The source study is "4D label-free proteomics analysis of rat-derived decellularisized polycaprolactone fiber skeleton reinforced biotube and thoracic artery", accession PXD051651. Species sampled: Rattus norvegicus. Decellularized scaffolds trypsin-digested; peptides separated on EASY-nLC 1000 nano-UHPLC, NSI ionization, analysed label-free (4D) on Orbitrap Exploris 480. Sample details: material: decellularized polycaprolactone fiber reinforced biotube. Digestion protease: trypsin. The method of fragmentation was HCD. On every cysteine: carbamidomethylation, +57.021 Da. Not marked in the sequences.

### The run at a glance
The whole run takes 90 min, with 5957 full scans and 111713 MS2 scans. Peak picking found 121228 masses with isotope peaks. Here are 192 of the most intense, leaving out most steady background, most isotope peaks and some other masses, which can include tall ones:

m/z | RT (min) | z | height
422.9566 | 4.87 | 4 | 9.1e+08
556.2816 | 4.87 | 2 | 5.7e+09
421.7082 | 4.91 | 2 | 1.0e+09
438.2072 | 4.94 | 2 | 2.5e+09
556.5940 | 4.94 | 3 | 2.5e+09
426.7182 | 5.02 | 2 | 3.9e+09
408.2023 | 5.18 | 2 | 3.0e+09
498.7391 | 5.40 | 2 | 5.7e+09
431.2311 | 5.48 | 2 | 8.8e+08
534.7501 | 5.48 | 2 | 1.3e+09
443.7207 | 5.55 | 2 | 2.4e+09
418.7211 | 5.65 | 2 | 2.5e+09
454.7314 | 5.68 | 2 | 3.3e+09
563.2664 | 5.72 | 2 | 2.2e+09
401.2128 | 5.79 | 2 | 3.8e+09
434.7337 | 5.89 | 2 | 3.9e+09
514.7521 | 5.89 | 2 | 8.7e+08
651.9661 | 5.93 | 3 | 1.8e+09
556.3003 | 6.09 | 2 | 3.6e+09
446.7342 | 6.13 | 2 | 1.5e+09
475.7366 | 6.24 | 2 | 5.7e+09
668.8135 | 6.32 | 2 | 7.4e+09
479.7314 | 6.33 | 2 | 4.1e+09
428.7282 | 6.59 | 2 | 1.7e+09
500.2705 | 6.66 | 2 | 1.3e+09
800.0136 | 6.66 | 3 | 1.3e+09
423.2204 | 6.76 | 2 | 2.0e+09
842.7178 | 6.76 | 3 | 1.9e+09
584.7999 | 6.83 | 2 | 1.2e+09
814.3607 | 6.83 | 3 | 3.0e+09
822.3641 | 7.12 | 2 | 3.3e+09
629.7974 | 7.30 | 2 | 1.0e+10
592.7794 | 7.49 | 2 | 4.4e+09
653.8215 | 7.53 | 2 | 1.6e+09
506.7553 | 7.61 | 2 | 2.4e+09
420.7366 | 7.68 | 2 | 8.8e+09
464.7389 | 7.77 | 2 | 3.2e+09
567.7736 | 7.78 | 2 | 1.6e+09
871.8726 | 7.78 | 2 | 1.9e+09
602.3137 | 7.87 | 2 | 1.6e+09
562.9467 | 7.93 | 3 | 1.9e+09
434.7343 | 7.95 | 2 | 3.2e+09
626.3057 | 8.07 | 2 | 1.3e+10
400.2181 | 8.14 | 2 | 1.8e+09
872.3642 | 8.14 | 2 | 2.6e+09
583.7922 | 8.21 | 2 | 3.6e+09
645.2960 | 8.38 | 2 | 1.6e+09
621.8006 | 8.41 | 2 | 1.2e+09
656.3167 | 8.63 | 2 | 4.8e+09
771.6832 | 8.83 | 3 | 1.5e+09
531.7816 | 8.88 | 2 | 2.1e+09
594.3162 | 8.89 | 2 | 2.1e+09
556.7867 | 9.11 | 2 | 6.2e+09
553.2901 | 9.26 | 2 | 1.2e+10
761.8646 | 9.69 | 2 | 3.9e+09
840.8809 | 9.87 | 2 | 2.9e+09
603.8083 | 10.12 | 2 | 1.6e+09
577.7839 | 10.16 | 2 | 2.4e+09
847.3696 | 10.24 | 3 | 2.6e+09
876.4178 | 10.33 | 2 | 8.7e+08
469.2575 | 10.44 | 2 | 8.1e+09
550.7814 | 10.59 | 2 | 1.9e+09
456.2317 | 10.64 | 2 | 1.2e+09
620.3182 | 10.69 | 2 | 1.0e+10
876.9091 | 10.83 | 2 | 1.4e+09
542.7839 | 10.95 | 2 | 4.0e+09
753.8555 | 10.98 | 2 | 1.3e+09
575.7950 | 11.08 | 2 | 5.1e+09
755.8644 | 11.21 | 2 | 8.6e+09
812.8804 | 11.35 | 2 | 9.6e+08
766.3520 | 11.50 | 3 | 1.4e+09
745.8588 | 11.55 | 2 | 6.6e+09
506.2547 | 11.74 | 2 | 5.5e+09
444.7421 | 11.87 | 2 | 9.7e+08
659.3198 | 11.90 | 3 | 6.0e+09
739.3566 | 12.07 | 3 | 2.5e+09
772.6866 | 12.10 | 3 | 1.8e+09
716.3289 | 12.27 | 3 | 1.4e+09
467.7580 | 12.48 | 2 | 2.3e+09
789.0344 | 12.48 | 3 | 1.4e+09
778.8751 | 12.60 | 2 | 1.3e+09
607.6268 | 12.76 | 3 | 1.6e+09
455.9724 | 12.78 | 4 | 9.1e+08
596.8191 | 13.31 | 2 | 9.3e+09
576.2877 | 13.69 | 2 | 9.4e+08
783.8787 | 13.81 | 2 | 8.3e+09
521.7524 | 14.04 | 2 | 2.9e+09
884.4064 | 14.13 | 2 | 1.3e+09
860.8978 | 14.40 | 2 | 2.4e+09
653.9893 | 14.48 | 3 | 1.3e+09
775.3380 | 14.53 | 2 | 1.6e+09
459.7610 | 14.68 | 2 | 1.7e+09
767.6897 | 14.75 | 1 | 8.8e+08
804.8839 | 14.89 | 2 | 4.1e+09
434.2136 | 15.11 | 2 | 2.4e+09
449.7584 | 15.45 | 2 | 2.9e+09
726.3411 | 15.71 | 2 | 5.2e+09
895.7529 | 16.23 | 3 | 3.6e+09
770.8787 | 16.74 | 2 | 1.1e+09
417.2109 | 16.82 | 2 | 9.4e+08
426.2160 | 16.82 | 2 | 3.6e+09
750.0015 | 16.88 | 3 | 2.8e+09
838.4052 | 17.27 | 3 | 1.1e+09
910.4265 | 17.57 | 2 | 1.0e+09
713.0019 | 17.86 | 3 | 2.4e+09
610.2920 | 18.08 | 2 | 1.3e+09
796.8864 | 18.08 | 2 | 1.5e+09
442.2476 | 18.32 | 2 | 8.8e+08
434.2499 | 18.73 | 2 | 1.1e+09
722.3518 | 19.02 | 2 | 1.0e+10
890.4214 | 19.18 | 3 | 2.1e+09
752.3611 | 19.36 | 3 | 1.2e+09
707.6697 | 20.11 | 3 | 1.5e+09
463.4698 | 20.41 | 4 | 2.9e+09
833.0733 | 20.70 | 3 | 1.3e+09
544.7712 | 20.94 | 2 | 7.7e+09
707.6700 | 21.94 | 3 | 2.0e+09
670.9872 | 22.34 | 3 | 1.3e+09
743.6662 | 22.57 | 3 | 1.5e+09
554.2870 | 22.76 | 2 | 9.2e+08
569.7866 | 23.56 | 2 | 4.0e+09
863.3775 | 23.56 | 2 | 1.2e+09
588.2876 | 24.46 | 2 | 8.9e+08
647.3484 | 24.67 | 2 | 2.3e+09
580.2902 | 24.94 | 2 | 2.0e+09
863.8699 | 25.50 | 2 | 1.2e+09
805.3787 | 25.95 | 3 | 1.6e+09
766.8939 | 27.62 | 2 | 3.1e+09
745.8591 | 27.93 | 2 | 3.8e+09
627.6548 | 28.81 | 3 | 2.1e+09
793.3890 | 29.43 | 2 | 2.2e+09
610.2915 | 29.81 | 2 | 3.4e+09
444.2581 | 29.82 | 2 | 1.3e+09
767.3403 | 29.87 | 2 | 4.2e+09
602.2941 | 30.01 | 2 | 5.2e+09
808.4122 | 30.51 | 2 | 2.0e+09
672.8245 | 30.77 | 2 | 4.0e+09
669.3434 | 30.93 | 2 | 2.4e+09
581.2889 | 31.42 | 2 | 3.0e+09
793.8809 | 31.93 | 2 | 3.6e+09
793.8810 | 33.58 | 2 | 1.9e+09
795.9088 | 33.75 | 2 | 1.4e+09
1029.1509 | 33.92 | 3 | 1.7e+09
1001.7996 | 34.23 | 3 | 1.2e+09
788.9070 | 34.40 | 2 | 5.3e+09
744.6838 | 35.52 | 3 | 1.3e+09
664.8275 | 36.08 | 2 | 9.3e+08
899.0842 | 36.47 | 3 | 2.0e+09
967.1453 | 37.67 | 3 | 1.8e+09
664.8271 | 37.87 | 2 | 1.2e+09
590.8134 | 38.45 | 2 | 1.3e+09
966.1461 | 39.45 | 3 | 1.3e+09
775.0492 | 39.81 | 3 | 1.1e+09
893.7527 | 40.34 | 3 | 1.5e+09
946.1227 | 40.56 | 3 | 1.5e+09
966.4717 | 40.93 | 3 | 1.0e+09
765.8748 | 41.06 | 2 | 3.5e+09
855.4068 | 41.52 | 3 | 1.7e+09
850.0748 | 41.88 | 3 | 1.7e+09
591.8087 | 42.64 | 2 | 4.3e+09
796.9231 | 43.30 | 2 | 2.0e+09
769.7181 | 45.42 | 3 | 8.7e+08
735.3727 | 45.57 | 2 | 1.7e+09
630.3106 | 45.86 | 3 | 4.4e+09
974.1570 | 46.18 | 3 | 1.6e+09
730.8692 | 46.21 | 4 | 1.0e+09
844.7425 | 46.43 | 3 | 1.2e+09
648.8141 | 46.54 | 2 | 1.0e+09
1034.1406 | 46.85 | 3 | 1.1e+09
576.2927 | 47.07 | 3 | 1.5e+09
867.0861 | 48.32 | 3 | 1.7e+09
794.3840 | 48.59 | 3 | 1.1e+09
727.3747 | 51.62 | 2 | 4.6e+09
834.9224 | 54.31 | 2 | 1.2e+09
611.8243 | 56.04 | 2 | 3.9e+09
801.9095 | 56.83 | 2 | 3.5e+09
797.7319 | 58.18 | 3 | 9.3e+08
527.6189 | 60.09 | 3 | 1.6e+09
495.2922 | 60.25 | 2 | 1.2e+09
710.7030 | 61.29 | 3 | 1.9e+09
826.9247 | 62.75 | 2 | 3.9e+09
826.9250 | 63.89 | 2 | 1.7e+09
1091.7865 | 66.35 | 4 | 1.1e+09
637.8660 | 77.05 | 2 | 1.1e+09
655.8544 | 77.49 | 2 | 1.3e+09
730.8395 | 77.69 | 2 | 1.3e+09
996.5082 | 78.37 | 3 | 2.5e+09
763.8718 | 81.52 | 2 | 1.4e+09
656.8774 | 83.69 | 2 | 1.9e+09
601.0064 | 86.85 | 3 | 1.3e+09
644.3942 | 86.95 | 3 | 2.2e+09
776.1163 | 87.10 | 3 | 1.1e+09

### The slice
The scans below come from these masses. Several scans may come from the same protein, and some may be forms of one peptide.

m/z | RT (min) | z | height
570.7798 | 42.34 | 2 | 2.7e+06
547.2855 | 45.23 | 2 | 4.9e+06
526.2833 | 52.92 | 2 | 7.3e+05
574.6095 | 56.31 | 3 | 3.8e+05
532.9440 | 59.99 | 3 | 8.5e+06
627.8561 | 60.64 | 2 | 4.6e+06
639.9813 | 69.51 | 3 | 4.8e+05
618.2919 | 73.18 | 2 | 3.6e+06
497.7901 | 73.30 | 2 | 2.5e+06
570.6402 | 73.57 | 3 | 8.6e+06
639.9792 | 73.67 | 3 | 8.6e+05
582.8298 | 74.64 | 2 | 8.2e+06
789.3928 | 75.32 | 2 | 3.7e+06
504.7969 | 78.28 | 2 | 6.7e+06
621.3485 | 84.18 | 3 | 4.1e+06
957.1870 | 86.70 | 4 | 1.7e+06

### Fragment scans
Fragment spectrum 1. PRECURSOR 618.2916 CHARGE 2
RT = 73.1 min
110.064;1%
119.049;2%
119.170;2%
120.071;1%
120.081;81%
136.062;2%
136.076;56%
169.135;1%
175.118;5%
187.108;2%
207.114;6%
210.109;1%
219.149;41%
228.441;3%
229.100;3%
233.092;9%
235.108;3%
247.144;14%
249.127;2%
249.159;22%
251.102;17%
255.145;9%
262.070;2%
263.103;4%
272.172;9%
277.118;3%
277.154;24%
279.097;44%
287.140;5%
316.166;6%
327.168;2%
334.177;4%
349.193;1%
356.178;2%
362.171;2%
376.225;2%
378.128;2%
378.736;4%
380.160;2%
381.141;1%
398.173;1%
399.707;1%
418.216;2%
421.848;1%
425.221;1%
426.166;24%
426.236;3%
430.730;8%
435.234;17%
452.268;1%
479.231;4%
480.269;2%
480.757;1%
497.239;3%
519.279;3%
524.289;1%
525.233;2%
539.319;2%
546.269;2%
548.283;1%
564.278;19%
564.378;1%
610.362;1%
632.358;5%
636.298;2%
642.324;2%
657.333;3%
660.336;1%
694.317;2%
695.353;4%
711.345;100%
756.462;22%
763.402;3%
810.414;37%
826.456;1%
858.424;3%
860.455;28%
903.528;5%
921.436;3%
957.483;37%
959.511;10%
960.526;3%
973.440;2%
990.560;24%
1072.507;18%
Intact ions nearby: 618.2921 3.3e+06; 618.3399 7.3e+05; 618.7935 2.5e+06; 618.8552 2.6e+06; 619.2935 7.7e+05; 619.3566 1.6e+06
Suggested sequence: YDFVFEYPR
Conf.: very high, 99%
Protein: UDP-glucuronosyltransferase 1A6 (Ugt1a6, P08430)
Marked peaks: Imm-F at 120.081, Imm-Y at 136.076, y1 at 175.118, int. FV-CO at 219.149, int. DF-CO at 235.108, int. FV at 247.144, a2 at 251.102, y2-NH3 at 255.145, int. DF at 263.103, y2 at 272.172, int. FE at 277.118, b2 at 279.097, y5^2 at 356.178, int. DFV at 362.171, a3 at 398.173, b3 at 426.166, y3 at 435.234, a4 at 497.239, b4 at 525.233, y4-H2O at 546.269, y4 at 564.278, y5-NH3 at 694.317, y5 at 711.345, y6 at 810.414, y7 at 957.483, y8 at 1072.507

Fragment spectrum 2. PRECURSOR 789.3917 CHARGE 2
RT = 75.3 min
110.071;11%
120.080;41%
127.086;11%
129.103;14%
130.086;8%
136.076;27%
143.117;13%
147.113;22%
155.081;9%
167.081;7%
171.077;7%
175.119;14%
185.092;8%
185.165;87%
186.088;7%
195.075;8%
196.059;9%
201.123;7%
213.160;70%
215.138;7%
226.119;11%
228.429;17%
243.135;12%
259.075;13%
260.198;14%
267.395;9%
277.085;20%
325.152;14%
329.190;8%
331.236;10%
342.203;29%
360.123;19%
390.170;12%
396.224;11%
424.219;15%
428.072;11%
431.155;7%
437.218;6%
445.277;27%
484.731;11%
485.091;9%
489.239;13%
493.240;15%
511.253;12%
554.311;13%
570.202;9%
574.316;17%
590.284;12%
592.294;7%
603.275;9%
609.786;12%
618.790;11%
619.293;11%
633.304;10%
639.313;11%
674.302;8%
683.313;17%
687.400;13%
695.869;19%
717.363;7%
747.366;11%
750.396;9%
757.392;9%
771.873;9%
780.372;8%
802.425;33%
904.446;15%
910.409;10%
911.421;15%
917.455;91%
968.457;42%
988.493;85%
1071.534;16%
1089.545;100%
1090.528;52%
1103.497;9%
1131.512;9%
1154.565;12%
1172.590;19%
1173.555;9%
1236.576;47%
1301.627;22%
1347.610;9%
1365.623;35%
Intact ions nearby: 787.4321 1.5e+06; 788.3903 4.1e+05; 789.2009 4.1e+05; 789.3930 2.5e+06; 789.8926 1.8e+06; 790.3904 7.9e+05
Suggested sequence: VLEM[+15.9949]TADDLENALK
Conf.: very high, 99%
Protein: UDP-glucuronosyltransferase 1A6 (Ugt1a6, P08430) (or a close relative)
Marked peaks: y1-H2O at 129.103, y1-NH3 at 130.086, y1 at 147.113, a2 at 185.165, int. NA at 186.088, b2 at 213.160, int. LE-CO at 215.138, int. LE at 243.135, int. EM[+15.9949]-H2O at 259.075, y2 at 260.198, int. EM[+15.9949] at 277.085, y3 at 331.236, b3 at 342.203, int. LEM[+15.9949] at 390.170, y4 at 445.277, b4 at 489.239, y5 at 574.316, b5 at 590.284, y11-H2O^2 at 609.786, y11^2 at 618.790, y11^2+i at 619.293, y12-H2O^2 at 674.302, y12^2 at 683.313, y6 at 687.400, precursor-CH4SO^2 at 757.392, precursor-H2O^2 at 780.372, y7 at 802.425, y8 at 917.455, y9 at 988.493, y10-H2O at 1071.534, y10 at 1089.545, y11 at 1236.576, y12-CH4SO at 1301.627, y12-H2O at 1347.610, y12 at 1365.623

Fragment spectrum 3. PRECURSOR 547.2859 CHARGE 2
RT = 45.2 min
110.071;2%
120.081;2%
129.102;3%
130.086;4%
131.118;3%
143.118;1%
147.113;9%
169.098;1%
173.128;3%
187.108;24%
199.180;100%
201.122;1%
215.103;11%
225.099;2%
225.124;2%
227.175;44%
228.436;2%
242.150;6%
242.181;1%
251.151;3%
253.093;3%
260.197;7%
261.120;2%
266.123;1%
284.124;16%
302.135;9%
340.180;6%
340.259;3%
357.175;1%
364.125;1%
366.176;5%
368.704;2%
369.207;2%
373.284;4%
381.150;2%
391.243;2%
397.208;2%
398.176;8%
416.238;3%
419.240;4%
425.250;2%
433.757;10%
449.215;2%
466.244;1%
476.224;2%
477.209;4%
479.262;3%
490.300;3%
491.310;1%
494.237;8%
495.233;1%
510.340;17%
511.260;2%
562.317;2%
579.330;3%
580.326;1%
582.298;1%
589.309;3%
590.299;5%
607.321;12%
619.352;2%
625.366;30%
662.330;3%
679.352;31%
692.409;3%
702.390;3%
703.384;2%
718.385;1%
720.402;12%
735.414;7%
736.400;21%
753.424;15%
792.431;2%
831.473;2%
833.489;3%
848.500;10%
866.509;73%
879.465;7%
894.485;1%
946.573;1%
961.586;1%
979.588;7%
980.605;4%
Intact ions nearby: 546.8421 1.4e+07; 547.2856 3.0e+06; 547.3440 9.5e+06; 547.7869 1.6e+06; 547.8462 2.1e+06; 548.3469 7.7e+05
Suggested sequence: DVSLPALHQN
Conf.: very high, 99%
Protein: UDP-glucuronosyltransferase 1A6 (Ugt1a6, P08430)
Marked peaks: Imm-H at 110.071, a2 at 187.108, b2 at 215.103, y2 at 261.120, b3-H2O at 284.124, b3 at 302.135, y6^2 at 340.180, y3-NH3 at 381.150, b4-H2O at 397.208, y3 at 398.176, int. PALH at 419.240, y4-NH3 at 494.237, y4 at 511.260, y5 at 582.298, y6-NH3 at 662.330, y6 at 679.352, y7 at 792.431, y8 at 879.465

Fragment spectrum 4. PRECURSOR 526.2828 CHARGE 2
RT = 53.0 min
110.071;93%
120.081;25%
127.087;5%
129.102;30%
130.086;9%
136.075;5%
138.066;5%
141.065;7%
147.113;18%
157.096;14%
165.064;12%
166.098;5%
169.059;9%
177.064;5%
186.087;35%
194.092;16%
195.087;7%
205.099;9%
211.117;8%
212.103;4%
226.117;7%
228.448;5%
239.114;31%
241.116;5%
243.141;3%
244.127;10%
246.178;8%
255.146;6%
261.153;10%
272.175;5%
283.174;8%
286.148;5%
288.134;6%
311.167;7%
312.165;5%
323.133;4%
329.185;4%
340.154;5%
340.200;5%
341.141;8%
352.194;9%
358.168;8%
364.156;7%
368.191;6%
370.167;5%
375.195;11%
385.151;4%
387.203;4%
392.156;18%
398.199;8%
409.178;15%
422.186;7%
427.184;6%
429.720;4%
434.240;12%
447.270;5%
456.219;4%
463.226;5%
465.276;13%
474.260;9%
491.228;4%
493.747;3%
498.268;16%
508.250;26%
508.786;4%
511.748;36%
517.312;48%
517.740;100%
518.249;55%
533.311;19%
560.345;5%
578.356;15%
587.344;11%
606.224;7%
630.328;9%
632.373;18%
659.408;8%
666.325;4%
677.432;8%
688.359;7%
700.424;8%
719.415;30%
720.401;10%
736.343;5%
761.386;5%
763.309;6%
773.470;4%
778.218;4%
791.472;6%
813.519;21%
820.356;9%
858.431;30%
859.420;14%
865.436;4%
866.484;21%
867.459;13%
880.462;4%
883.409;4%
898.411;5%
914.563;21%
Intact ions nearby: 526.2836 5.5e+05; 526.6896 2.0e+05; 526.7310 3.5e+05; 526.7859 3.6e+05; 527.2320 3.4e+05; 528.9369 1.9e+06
Suggested sequence: ANFSVVGMVK
Conf.: very high, 99%
Protein: Wolframin ER transmembrane glycoprotein (Wfs1, E9PT53)
Marked peaks: Imm-F at 120.081, y1-H2O at 129.102, y1-NH3 at 130.086, y1 at 147.113, b2-NH3 at 169.059, b2 at 186.087, y2 at 246.178, y4 at 434.240, y5 at 533.311, y6 at 632.373, y7 at 719.415, y8 at 866.484

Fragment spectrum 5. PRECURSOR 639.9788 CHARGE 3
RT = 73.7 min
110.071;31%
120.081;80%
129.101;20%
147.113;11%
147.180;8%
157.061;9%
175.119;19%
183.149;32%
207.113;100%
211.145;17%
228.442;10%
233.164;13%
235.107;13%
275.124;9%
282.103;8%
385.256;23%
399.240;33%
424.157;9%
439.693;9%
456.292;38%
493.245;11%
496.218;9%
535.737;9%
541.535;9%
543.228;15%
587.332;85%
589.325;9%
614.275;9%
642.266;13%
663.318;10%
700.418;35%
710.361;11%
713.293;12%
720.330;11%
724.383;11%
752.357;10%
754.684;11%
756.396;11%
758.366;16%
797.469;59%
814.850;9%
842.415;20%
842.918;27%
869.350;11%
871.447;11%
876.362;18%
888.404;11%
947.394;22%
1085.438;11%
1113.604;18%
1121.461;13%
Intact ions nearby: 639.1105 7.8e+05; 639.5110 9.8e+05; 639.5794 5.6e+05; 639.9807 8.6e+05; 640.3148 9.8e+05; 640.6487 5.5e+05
Suggested sequence: SFGN[+0.9840]NHFAASSPLMAPLR
Conf.: moderate, 80%
Could also be: SFGNN[+0.9840]HFAASSPLMAPLR (very low, 15%)
Protein: UDP-glucuronosyltransferase 1A6 (Ugt1a6, P08430)
Marked peaks, taking the likeliest candidate: Imm-H at 110.071, Imm-F at 120.081, y1 at 175.119, int. PL-CO at 183.149, a2 at 207.113, int. PL at 211.145, b2 at 235.107, y3 at 385.256, y7^2 at 399.240, int. GN[+0.9840]NH at 424.157, y4 at 456.292, y5 at 587.332, y6 at 700.418, y14^2 at 756.396, y7 at 797.469, y16^2 at 842.415, y16^2+i at 842.918, b8 at 876.362, b9 at 947.394, y11 at 1113.604, b11 at 1121.461

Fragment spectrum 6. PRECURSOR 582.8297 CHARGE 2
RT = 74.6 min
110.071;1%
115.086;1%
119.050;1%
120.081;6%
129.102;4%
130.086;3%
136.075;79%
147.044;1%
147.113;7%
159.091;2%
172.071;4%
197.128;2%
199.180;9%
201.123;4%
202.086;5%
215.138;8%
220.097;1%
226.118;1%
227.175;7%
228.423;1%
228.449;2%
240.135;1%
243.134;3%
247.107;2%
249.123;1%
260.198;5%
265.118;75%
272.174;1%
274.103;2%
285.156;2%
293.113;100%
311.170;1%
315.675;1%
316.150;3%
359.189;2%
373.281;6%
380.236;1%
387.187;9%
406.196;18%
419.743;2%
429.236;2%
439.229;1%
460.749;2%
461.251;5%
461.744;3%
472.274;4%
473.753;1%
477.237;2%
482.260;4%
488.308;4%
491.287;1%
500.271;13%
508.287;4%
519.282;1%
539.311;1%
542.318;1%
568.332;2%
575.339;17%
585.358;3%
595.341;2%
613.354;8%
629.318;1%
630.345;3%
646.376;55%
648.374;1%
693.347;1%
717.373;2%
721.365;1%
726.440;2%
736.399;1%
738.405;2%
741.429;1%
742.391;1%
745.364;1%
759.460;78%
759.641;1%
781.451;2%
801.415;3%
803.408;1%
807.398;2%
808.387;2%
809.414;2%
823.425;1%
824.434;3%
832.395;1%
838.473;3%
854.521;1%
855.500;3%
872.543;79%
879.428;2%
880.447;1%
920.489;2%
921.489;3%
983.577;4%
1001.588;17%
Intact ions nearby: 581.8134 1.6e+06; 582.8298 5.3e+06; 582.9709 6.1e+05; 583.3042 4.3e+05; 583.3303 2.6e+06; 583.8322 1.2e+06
Suggested sequence: YEILASDLLK
Conf.: very high, 99%
Protein: UDP-glucuronosyltransferase 1A6 (Ugt1a6, P08430)
Marked peaks: y1-H2O at 129.102, y1-NH3 at 130.086, Imm-Y at 136.075, y1 at 147.113, int. IL-CO at 199.180, int. EI-CO at 215.138, int. IL at 227.175, int. EI at 243.134, y2 at 260.198, a2 at 265.118, int. ASD at 274.103, b2 at 293.113, int. SDL at 316.150, y3 at 373.281, y7^2 at 380.236, int. LASD at 387.187, b3 at 406.196, int. SDLL at 429.236, y4 at 488.308, a4 at 491.287, b4 at 519.282, y5 at 575.339, y6 at 646.376, y7 at 759.460, y8 at 872.543, y9-H2O at 983.577, y9 at 1001.588

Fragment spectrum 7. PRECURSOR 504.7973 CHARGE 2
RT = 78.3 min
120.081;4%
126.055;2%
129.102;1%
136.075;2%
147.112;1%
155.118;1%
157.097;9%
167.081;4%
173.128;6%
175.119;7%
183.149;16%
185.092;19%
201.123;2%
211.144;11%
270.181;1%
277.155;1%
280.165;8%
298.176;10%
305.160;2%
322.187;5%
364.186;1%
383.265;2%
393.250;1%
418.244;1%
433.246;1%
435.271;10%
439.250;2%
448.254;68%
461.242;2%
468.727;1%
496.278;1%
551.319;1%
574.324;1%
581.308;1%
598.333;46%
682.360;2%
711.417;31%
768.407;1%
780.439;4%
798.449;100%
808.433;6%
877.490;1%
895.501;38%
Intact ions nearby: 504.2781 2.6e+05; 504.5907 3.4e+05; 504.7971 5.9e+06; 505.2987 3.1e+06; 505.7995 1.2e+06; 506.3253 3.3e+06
Suggested sequence: LPSIYLFR
Conf.: very high, 99%
Protein: UDP-glucuronosyltransferase 1A6 (Ugt1a6, P08430)
Marked peaks: Imm-F at 120.081, Imm-Y at 136.075, int. PS-CO at 157.097, int. PS-H2O at 167.081, int. SI-CO at 173.128, y1 at 175.119, a2 at 183.149, int. PS at 185.092, int. SI at 201.123, b2 at 211.144, a3 at 270.181, int. IY at 277.155, b3-H2O at 280.165, b3 at 298.176, y2-NH3 at 305.160, y2 at 322.187, int. SIY at 364.186, b4-H2O at 393.250, y3-NH3 at 418.244, y3 at 435.271, y7-H2O^2 at 439.250, y7^2 at 448.254, int. PSIY at 461.242, precursor-NH3^2 at 496.278, b5 at 574.324, y4-NH3 at 581.308, y4 at 598.333, y5 at 711.417, y6-H2O at 780.439, y6 at 798.449, y7-H2O at 877.490, y7 at 895.501

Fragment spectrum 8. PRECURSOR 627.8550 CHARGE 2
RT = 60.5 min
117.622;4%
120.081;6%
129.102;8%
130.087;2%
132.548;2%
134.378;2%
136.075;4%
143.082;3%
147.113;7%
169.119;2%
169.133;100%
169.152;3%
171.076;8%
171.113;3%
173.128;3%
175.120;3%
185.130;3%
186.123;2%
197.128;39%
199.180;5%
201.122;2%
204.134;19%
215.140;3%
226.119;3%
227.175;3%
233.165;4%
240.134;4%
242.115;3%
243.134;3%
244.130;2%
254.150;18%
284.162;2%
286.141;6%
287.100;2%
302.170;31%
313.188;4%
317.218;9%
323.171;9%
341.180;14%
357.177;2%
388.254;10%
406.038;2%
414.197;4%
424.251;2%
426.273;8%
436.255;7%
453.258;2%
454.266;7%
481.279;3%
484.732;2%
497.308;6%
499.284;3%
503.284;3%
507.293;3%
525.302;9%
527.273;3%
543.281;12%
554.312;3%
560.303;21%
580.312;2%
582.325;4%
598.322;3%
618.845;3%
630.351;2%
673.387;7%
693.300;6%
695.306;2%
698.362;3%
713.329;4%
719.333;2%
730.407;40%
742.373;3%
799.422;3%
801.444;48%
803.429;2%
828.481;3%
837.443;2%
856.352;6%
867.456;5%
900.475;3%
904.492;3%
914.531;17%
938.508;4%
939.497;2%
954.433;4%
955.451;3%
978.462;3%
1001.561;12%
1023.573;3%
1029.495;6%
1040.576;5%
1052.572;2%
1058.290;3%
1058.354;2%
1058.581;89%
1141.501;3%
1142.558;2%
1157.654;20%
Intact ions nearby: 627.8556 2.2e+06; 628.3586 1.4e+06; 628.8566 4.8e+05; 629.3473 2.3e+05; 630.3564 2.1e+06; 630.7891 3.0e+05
Suggested sequence: PVGSLAGIGDALGK
Conf.: very high, 99%
Protein: Barrier-to-autointegration factor (Banf1, Q9R1T1)
Marked peaks: y1-H2O at 129.102, y1-NH3 at 130.087, y1 at 147.113, a2 at 169.133, int. GI at 171.113, int. SL-CO at 173.128, int. LA at 185.130, y2-H2O at 186.123, b2 at 197.128, int. SL at 201.122, y2 at 204.134, int. VGS-H2O at 226.119, int. VGS at 244.130, b3 at 254.150, int. IGD at 286.141, a4 at 313.188, y3 at 317.218, b4-H2O at 323.171, b4 at 341.180, int. IGDA at 357.177, y4 at 388.254, a5 at 426.273, b5-H2O at 436.255, b5 at 454.266, a6 at 497.308, y5 at 503.284, b6-H2O at 507.293, b6 at 525.302, y6-NH3 at 543.281, y6 at 560.303, b7 at 582.325, precursor-H2O^2 at 618.845, y7 at 673.387, y8 at 730.407, y9 at 801.444, b10 at 867.456, y10 at 914.531, y11 at 1001.561, y12-H2O at 1040.576, y12 at 1058.581, y13 at 1157.654

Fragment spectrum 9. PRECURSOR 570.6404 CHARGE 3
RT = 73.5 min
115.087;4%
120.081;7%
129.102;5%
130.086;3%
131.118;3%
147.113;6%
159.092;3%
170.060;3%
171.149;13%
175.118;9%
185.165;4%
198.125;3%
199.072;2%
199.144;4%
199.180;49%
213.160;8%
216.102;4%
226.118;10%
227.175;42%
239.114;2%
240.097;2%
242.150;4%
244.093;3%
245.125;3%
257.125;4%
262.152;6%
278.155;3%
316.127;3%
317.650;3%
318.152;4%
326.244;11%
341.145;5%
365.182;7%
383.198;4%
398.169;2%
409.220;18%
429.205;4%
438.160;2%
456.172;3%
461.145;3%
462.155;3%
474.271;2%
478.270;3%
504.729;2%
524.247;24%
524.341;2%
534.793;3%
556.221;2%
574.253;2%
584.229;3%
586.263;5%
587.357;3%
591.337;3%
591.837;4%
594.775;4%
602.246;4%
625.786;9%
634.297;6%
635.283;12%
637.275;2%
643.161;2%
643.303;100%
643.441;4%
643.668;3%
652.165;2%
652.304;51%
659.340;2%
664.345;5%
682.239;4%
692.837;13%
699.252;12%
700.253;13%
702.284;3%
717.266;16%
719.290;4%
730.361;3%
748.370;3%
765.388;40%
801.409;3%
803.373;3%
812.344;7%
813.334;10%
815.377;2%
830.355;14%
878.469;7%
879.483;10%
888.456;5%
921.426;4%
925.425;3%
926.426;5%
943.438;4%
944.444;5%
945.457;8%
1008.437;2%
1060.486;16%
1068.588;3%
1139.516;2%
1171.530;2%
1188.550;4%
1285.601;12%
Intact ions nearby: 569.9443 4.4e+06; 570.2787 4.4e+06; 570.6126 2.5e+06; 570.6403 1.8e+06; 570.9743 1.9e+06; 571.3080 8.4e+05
Suggested sequence: LLVVPQDGSHWLSMK
Conf.: very high, 99%
Protein: UDP-glucuronosyltransferase 1A6 (Ugt1a6, P08430)
Marked peaks: y1-H2O at 129.102, y1-NH3 at 130.086, y1 at 147.113, Imm-W at 159.092, a2 at 199.180, b2 at 227.175, y2 at 278.155, b3 at 326.244, int. PQD at 341.145, y3 at 365.182, int. PQDG at 398.169, y4 at 478.270, y10-NH3^2 at 586.263, y10^2 at 594.775, y11-H2O^2 at 634.297, y11^2 at 643.303, y5 at 664.345, y12^2 at 692.837, y6 at 801.409, y8 at 945.457, y9 at 1060.486, y10-NH3 at 1171.530, y10 at 1188.550, y11 at 1285.601
Probable second peptide in the scan: QQSEEDLLLQDFSR [z=3] - y1 at 175.118, b2 at 257.125, y2 at 262.152, y3 at 409.220, y4 at 524.247, y5 at 652.304, b6 at 717.266, y6 at 765.388, b7 at 830.355, y7 at 878.469, b8 at 943.438

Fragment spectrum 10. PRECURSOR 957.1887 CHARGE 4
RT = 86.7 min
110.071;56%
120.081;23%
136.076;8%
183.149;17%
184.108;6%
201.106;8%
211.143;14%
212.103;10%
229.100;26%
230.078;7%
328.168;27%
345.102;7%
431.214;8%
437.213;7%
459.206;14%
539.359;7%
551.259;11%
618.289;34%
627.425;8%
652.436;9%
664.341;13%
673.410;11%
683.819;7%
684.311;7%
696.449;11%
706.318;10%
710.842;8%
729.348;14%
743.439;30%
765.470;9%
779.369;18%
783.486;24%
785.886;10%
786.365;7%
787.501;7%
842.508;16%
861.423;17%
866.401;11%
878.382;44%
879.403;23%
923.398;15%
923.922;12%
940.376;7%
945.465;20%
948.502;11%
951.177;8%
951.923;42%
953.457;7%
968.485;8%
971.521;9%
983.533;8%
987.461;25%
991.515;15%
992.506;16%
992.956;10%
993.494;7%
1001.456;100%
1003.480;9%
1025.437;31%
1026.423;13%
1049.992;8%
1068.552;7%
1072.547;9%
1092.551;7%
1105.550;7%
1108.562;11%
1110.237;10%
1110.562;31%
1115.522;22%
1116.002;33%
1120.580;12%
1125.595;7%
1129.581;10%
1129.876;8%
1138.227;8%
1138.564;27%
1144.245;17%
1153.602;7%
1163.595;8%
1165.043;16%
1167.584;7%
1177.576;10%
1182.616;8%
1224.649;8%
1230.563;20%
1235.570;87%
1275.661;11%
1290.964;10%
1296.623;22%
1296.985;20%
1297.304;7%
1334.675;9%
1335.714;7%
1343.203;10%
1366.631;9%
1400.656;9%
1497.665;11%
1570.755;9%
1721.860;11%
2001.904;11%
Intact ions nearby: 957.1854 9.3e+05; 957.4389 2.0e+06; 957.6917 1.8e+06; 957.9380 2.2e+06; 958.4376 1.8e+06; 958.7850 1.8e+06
Suggested sequence: AFITHSGSHGIYEGICN[+0.9840]GVPMVMMPLFGDQMDNAK
Conf.: high, 85%
Protein: UDP-glucuronosyltransferase 1A6 (Ugt1a6, P08430) (or a close relative)
Marked peaks: Imm-H at 110.071, Imm-F at 120.081, Imm-Y at 136.076, int. PL-CO at 183.149, b2-H2O at 201.106, int. PL at 211.143, int. PM at 229.100, int. DN at 230.078, int. VPM at 328.168, int. PMVM at 459.206, y11^2 at 618.289, y12^2 at 683.819, y6 at 706.318, b14^2 at 729.348, b15^2 at 785.886, y8 at 878.382, b17^2 at 923.398, b18^2 at 951.923, y17-H2O^2 at 953.457, b19-NH3^2 at 992.956, b19^2 at 1001.456, y9 at 1025.437, b20^2 at 1049.992, b11 at 1108.562, b21^2 at 1115.522, b22^2 at 1165.043, b23^2 at 1230.563, y11 at 1235.570, y12 at 1366.631, b13 at 1400.656, y13 at 1497.665, b15 at 1570.755, b19 at 2001.904

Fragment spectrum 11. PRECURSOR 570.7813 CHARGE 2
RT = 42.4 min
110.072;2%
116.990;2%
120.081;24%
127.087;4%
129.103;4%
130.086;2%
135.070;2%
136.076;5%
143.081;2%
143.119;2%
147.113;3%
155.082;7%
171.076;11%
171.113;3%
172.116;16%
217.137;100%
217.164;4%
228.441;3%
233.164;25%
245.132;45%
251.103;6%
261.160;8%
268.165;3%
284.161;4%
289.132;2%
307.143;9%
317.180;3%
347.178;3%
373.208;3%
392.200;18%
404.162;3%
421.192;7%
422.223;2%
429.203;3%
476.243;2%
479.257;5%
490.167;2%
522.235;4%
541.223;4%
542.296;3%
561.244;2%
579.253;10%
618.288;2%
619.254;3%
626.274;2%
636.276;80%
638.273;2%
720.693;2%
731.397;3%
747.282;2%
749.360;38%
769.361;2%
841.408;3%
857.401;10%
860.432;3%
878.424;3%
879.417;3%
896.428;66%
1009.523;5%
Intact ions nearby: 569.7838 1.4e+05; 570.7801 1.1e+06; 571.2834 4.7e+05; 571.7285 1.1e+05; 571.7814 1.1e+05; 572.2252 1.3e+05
Suggested sequence: MIFIGGTNCK
Conf.: very high, 99%
Protein: UDP-glucuronosyltransferase 1A6 (Ugt1a6, P08430)
Marked peaks: Imm-F at 120.081, y1-H2O at 129.103, y1-NH3 at 130.086, int. IG-CO at 143.119, y1 at 147.113, int. IG at 171.113, a2 at 217.137, int. IF-CO at 233.164, b2 at 245.132, int. IF at 261.160, y2-H2O at 289.132, y2 at 307.143, b3 at 392.200, y3-NH3 at 404.162, y4 at 522.235, y5-H2O at 561.244, y5 at 579.253, y6-NH3 at 619.254, y6 at 636.276, y7 at 749.360, y8-H2O at 878.424, y8 at 896.428

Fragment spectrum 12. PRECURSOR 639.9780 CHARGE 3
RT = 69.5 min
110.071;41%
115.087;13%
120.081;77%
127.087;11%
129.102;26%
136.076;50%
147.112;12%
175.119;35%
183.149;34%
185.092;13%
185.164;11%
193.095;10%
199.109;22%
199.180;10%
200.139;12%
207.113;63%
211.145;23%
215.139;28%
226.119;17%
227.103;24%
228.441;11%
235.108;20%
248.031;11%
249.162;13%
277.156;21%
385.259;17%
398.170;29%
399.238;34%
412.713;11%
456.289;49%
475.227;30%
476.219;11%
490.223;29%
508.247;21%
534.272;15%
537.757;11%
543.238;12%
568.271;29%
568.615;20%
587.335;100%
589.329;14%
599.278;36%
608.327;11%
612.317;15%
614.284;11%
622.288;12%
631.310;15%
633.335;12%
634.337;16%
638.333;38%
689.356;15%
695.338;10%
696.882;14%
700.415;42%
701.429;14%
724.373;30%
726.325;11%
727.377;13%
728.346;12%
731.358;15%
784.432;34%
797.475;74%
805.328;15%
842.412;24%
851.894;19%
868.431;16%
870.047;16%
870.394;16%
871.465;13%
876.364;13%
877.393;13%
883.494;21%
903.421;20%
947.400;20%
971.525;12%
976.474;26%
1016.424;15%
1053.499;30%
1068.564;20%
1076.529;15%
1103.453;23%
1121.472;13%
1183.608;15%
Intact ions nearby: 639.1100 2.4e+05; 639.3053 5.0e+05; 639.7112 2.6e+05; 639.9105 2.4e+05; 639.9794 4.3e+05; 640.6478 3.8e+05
Suggested sequence: SFGNN[+0.9840]HFAASSPLMAPLR
Conf.: low, 50%
Could also be: SFGN[+0.9840]NHFAASSPLMAPLR (low, 45%)
Protein: UDP-glucuronosyltransferase 1A6 (Ugt1a6, P08430)
Marked peaks, taking the likeliest candidate: Imm-H at 110.071, Imm-F at 120.081, y1 at 175.119, a2 at 207.113, b2 at 235.108, y3 at 385.259, y7^2 at 399.238, y4 at 456.289, y5 at 587.335, y6 at 700.415, y7 at 797.475, b7 at 805.328, y16^2 at 842.412, b8 at 876.364, b9 at 947.400, y9 at 971.525, b10-H2O at 1016.424, b11-H2O at 1103.453, b11 at 1121.472

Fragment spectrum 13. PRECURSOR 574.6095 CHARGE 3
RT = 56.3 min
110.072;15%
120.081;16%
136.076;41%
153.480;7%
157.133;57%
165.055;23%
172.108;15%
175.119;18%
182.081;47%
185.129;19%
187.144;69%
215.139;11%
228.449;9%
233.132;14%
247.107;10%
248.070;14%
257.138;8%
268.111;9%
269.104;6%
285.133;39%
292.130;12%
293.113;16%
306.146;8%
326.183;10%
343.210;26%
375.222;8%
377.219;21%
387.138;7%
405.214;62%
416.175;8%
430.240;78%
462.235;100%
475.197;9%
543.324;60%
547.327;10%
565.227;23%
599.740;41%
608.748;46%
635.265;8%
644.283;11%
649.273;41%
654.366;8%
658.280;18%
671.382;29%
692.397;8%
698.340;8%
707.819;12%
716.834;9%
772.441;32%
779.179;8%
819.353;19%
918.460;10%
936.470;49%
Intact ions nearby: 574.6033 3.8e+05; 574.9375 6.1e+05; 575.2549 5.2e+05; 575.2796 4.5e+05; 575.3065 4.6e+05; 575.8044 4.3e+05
Suggested sequence: AISCLNCMTQLSPAR
Conf.: very high, 99%
Protein: Wolframin ER transmembrane glycoprotein (Wfs1, E9PT53)
Marked peaks: a2 at 157.133, y3^2 at 172.108, y1 at 175.119, b2 at 185.129, y3-NH3 at 326.183, y3 at 343.210, y4 at 430.240, int. SCLN at 475.197, y5 at 543.324, y6-NH3 at 654.366, y6 at 671.382, y12-H2O^2 at 716.834, y7 at 772.441, b7 at 819.353

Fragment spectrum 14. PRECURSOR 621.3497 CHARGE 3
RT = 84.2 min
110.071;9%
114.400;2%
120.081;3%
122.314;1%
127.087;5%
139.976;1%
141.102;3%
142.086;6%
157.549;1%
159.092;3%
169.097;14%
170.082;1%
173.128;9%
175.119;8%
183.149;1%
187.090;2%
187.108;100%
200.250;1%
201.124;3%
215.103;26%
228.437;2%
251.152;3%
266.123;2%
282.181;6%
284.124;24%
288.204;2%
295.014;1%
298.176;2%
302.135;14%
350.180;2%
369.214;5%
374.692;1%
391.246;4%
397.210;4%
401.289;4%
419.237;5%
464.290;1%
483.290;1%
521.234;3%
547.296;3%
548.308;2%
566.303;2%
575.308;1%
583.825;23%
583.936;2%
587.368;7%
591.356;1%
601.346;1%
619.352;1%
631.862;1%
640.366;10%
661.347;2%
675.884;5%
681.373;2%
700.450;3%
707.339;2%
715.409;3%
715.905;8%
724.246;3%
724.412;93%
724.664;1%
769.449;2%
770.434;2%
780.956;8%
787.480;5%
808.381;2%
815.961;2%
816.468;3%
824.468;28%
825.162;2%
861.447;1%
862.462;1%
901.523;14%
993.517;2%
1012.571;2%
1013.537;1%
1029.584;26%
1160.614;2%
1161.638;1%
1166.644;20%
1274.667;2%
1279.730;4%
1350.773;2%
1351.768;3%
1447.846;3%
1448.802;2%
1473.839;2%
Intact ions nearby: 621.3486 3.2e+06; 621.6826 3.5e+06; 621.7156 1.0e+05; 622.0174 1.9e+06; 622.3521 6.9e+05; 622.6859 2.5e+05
Relative to scan 3, this peptide measures about 768.47 Da heavier. Shared peaks include that scan's b2 and b3. Shifted by that mass, divided by the ion's charge: scan 3's y2 to 1029.584 (y8 here), y3 to 1166.644 (y9 here), y4 to 1279.730 (y10 here), y5 to 1350.773 (y11 here), y6^2 to 724.412 (y12^2 here).
Suggested sequence: DVSLPALHQNSLWLLR
Conf.: very high, 99%
Protein: UDP-glucuronosyltransferase 1A6 (Ugt1a6, P08430)
Marked peaks: Imm-H at 110.071, int. PA-CO at 141.102, Imm-W at 159.092, int. PA at 169.097, int. SL-CO at 173.128, y1 at 175.119, a2 at 187.108, int. SL at 201.124, b2 at 215.103, int. LH at 251.152, int. HQ at 266.123, int. LPA at 282.181, b3-H2O at 284.124, y2 at 288.204, int. SLP at 298.176, b3 at 302.135, int. SLPA at 369.214, b4-H2O at 397.210, y3 at 401.289, int. PALH at 419.237, int. PALHQ at 547.296, y9-NH3^2 at 575.308, y9^2 at 583.825, y4 at 587.368, y10-NH3^2 at 631.862, y10^2 at 640.366, y11^2 at 675.884, y5 at 700.450, y12-H2O^2 at 715.409, y12-NH3^2 at 715.905, y12^2 at 724.412, y13^2 at 780.956, y6 at 787.480, y14-NH3^2 at 815.961, y14-NH3^2+i at 816.468, y14^2 at 824.468, y7 at 901.523, y8-NH3 at 1012.571, y8 at 1029.584, y9 at 1166.644, y10 at 1279.730, y11 at 1350.773, y11+i at 1351.768

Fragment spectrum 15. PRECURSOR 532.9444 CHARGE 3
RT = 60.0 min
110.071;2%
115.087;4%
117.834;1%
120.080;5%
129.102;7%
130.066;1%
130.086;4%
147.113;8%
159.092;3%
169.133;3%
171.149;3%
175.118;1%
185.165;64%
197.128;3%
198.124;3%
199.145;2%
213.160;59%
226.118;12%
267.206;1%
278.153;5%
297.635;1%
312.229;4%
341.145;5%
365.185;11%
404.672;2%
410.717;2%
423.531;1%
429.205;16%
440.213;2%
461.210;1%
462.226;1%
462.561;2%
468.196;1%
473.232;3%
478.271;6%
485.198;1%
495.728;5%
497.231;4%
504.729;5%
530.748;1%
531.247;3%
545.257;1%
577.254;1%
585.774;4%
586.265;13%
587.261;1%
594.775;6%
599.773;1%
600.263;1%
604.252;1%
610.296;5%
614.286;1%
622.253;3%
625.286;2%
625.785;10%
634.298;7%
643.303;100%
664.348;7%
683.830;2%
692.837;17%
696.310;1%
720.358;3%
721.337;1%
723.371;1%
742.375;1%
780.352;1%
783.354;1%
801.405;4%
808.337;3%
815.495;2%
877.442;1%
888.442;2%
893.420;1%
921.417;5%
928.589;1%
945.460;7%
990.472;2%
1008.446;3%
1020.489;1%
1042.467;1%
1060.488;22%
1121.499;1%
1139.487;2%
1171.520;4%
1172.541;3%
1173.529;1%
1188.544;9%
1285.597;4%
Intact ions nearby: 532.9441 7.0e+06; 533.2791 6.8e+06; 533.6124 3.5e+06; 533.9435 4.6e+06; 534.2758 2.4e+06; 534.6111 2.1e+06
Against scan 9, this peptide measures about 113.09 Da lighter. Recurring here: scan 9's y6, y8, y9, y10, y10^2, y11, y11^2 and y12^2. Shifted by that mass: that scan's b3 to 213.160 (b2 here).
Suggested sequence: LVVPQDGSHWLSMK
Conf.: very high, 99%
Protein: UDP-glucuronosyltransferase 1A6 (Ugt1a6, P08430)
Marked peaks: Imm-H at 110.071, y1-H2O at 129.102, y1-NH3 at 130.086, y1 at 147.113, Imm-W at 159.092, int. VP-CO at 169.133, int. VV-CO at 171.149, a2 at 185.165, int. VP at 197.128, int. PQ-CO at 198.124, int. VV at 199.145, b2 at 213.160, int. PQ at 226.118, y2 at 278.153, b3 at 312.229, int. PQD at 341.145, y3 at 365.185, y11^3 at 429.205, int. VPQD at 440.213, y12^3 at 462.226, y12^3+i at 462.561, int. GSHW at 468.196, y8^2 at 473.232, y4 at 478.271, int. PQDGS at 485.198, y9^2 at 530.748, y10-H2O^2 at 585.774, y10-NH3^2 at 586.265, y10^2 at 594.775, int. PQDGSH at 622.253, y11-H2O^2 at 634.298, y11^2 at 643.303, y5 at 664.348, y12-H2O^2 at 683.830, y12^2 at 692.837, y13^2 at 742.375, y6 at 801.405, y7 at 888.442, y8 at 945.460, y9-H2O at 1042.467, y9 at 1060.488, y10-NH3 at 1171.520, y10 at 1188.544, y11 at 1285.597

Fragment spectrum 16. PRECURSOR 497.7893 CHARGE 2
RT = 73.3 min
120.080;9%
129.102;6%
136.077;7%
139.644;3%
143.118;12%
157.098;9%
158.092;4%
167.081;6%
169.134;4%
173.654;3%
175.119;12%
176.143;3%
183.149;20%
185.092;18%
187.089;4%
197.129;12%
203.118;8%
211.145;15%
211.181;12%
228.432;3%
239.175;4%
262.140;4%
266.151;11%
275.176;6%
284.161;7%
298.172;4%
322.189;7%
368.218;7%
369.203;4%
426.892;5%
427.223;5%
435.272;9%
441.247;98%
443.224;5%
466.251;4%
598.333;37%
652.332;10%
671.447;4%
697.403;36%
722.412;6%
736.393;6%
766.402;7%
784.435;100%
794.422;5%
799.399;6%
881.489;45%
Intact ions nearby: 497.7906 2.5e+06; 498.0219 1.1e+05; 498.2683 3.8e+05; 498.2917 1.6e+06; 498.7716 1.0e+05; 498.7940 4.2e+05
Suggested sequence: LPSVYLFR
Conf.: very high, 99%
Protein: a variant or close relative of UDP-glucuronosyltransferase 1A6 (Ugt1a6, P08430)
Marked peaks: Imm-F at 120.080, Imm-Y at 136.077, int. PS-CO at 157.098, y1-NH3 at 158.092, int. PS-H2O at 167.081, y1 at 175.119, a2 at 183.149, int. PS at 185.092, b2 at 211.145, int. PSV-H2O at 266.151, int. PSV at 284.161, y2 at 322.189, y3 at 435.272, y7^2 at 441.247, y4 at 598.333, y5 at 697.403, y6 at 784.435, y7 at 881.489

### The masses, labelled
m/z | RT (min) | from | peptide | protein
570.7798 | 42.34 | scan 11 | MIFIGGTNCK | Ugt1a6
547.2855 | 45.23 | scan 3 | DVSLPALHQN | Ugt1a6
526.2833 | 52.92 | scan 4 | ANFSVVGMVK | Wfs1
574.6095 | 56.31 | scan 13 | AISCLNCMTQLSPAR | Wfs1
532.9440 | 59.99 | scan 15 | LVVPQDGSHWLSMK | Ugt1a6
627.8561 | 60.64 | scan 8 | PVGSLAGIGDALGK | Banf1
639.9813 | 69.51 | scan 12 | SFGNN[+0.9840]HFAASSPLMAPLR (site uncertain) | Ugt1a6
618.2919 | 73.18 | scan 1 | YDFVFEYPR | Ugt1a6
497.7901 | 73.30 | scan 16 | LPSVYLFR | a variant or close relative of Ugt1a6
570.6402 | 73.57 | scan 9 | LLVVPQDGSHWLSMK | Ugt1a6
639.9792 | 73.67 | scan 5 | SFGN[+0.9840]NHFAASSPLMAPLR (site uncertain) | Ugt1a6
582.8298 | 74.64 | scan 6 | YEILASDLLK | Ugt1a6
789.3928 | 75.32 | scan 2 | VLEM[+15.9949]TADDLENALK | Ugt1a6 (or a close relative)
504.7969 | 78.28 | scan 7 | LPSIYLFR | Ugt1a6
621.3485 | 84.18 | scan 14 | DVSLPALHQNSLWLLR | Ugt1a6
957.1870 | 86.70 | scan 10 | AFITHSGSHGIYEGICN[+0.9840]GVPMVMMPLFGDQMDNAK | Ugt1a6 (or a close relative)

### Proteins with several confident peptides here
- Scans 1, 2, 3, 5, 6, 7, 9, 10, 11, 12, 14, 15 and 16: 12 peptides of UDP-glucuronosyltransferase 1A6 (Ugt1a6, P08430) or of its close relatives.
- Scans 4 and 13: 2 peptides of Wolframin ER transmembrane glycoprotein (Wfs1, E9PT53). These scans cover residues 671-680 and 897-911 of its 943 residues.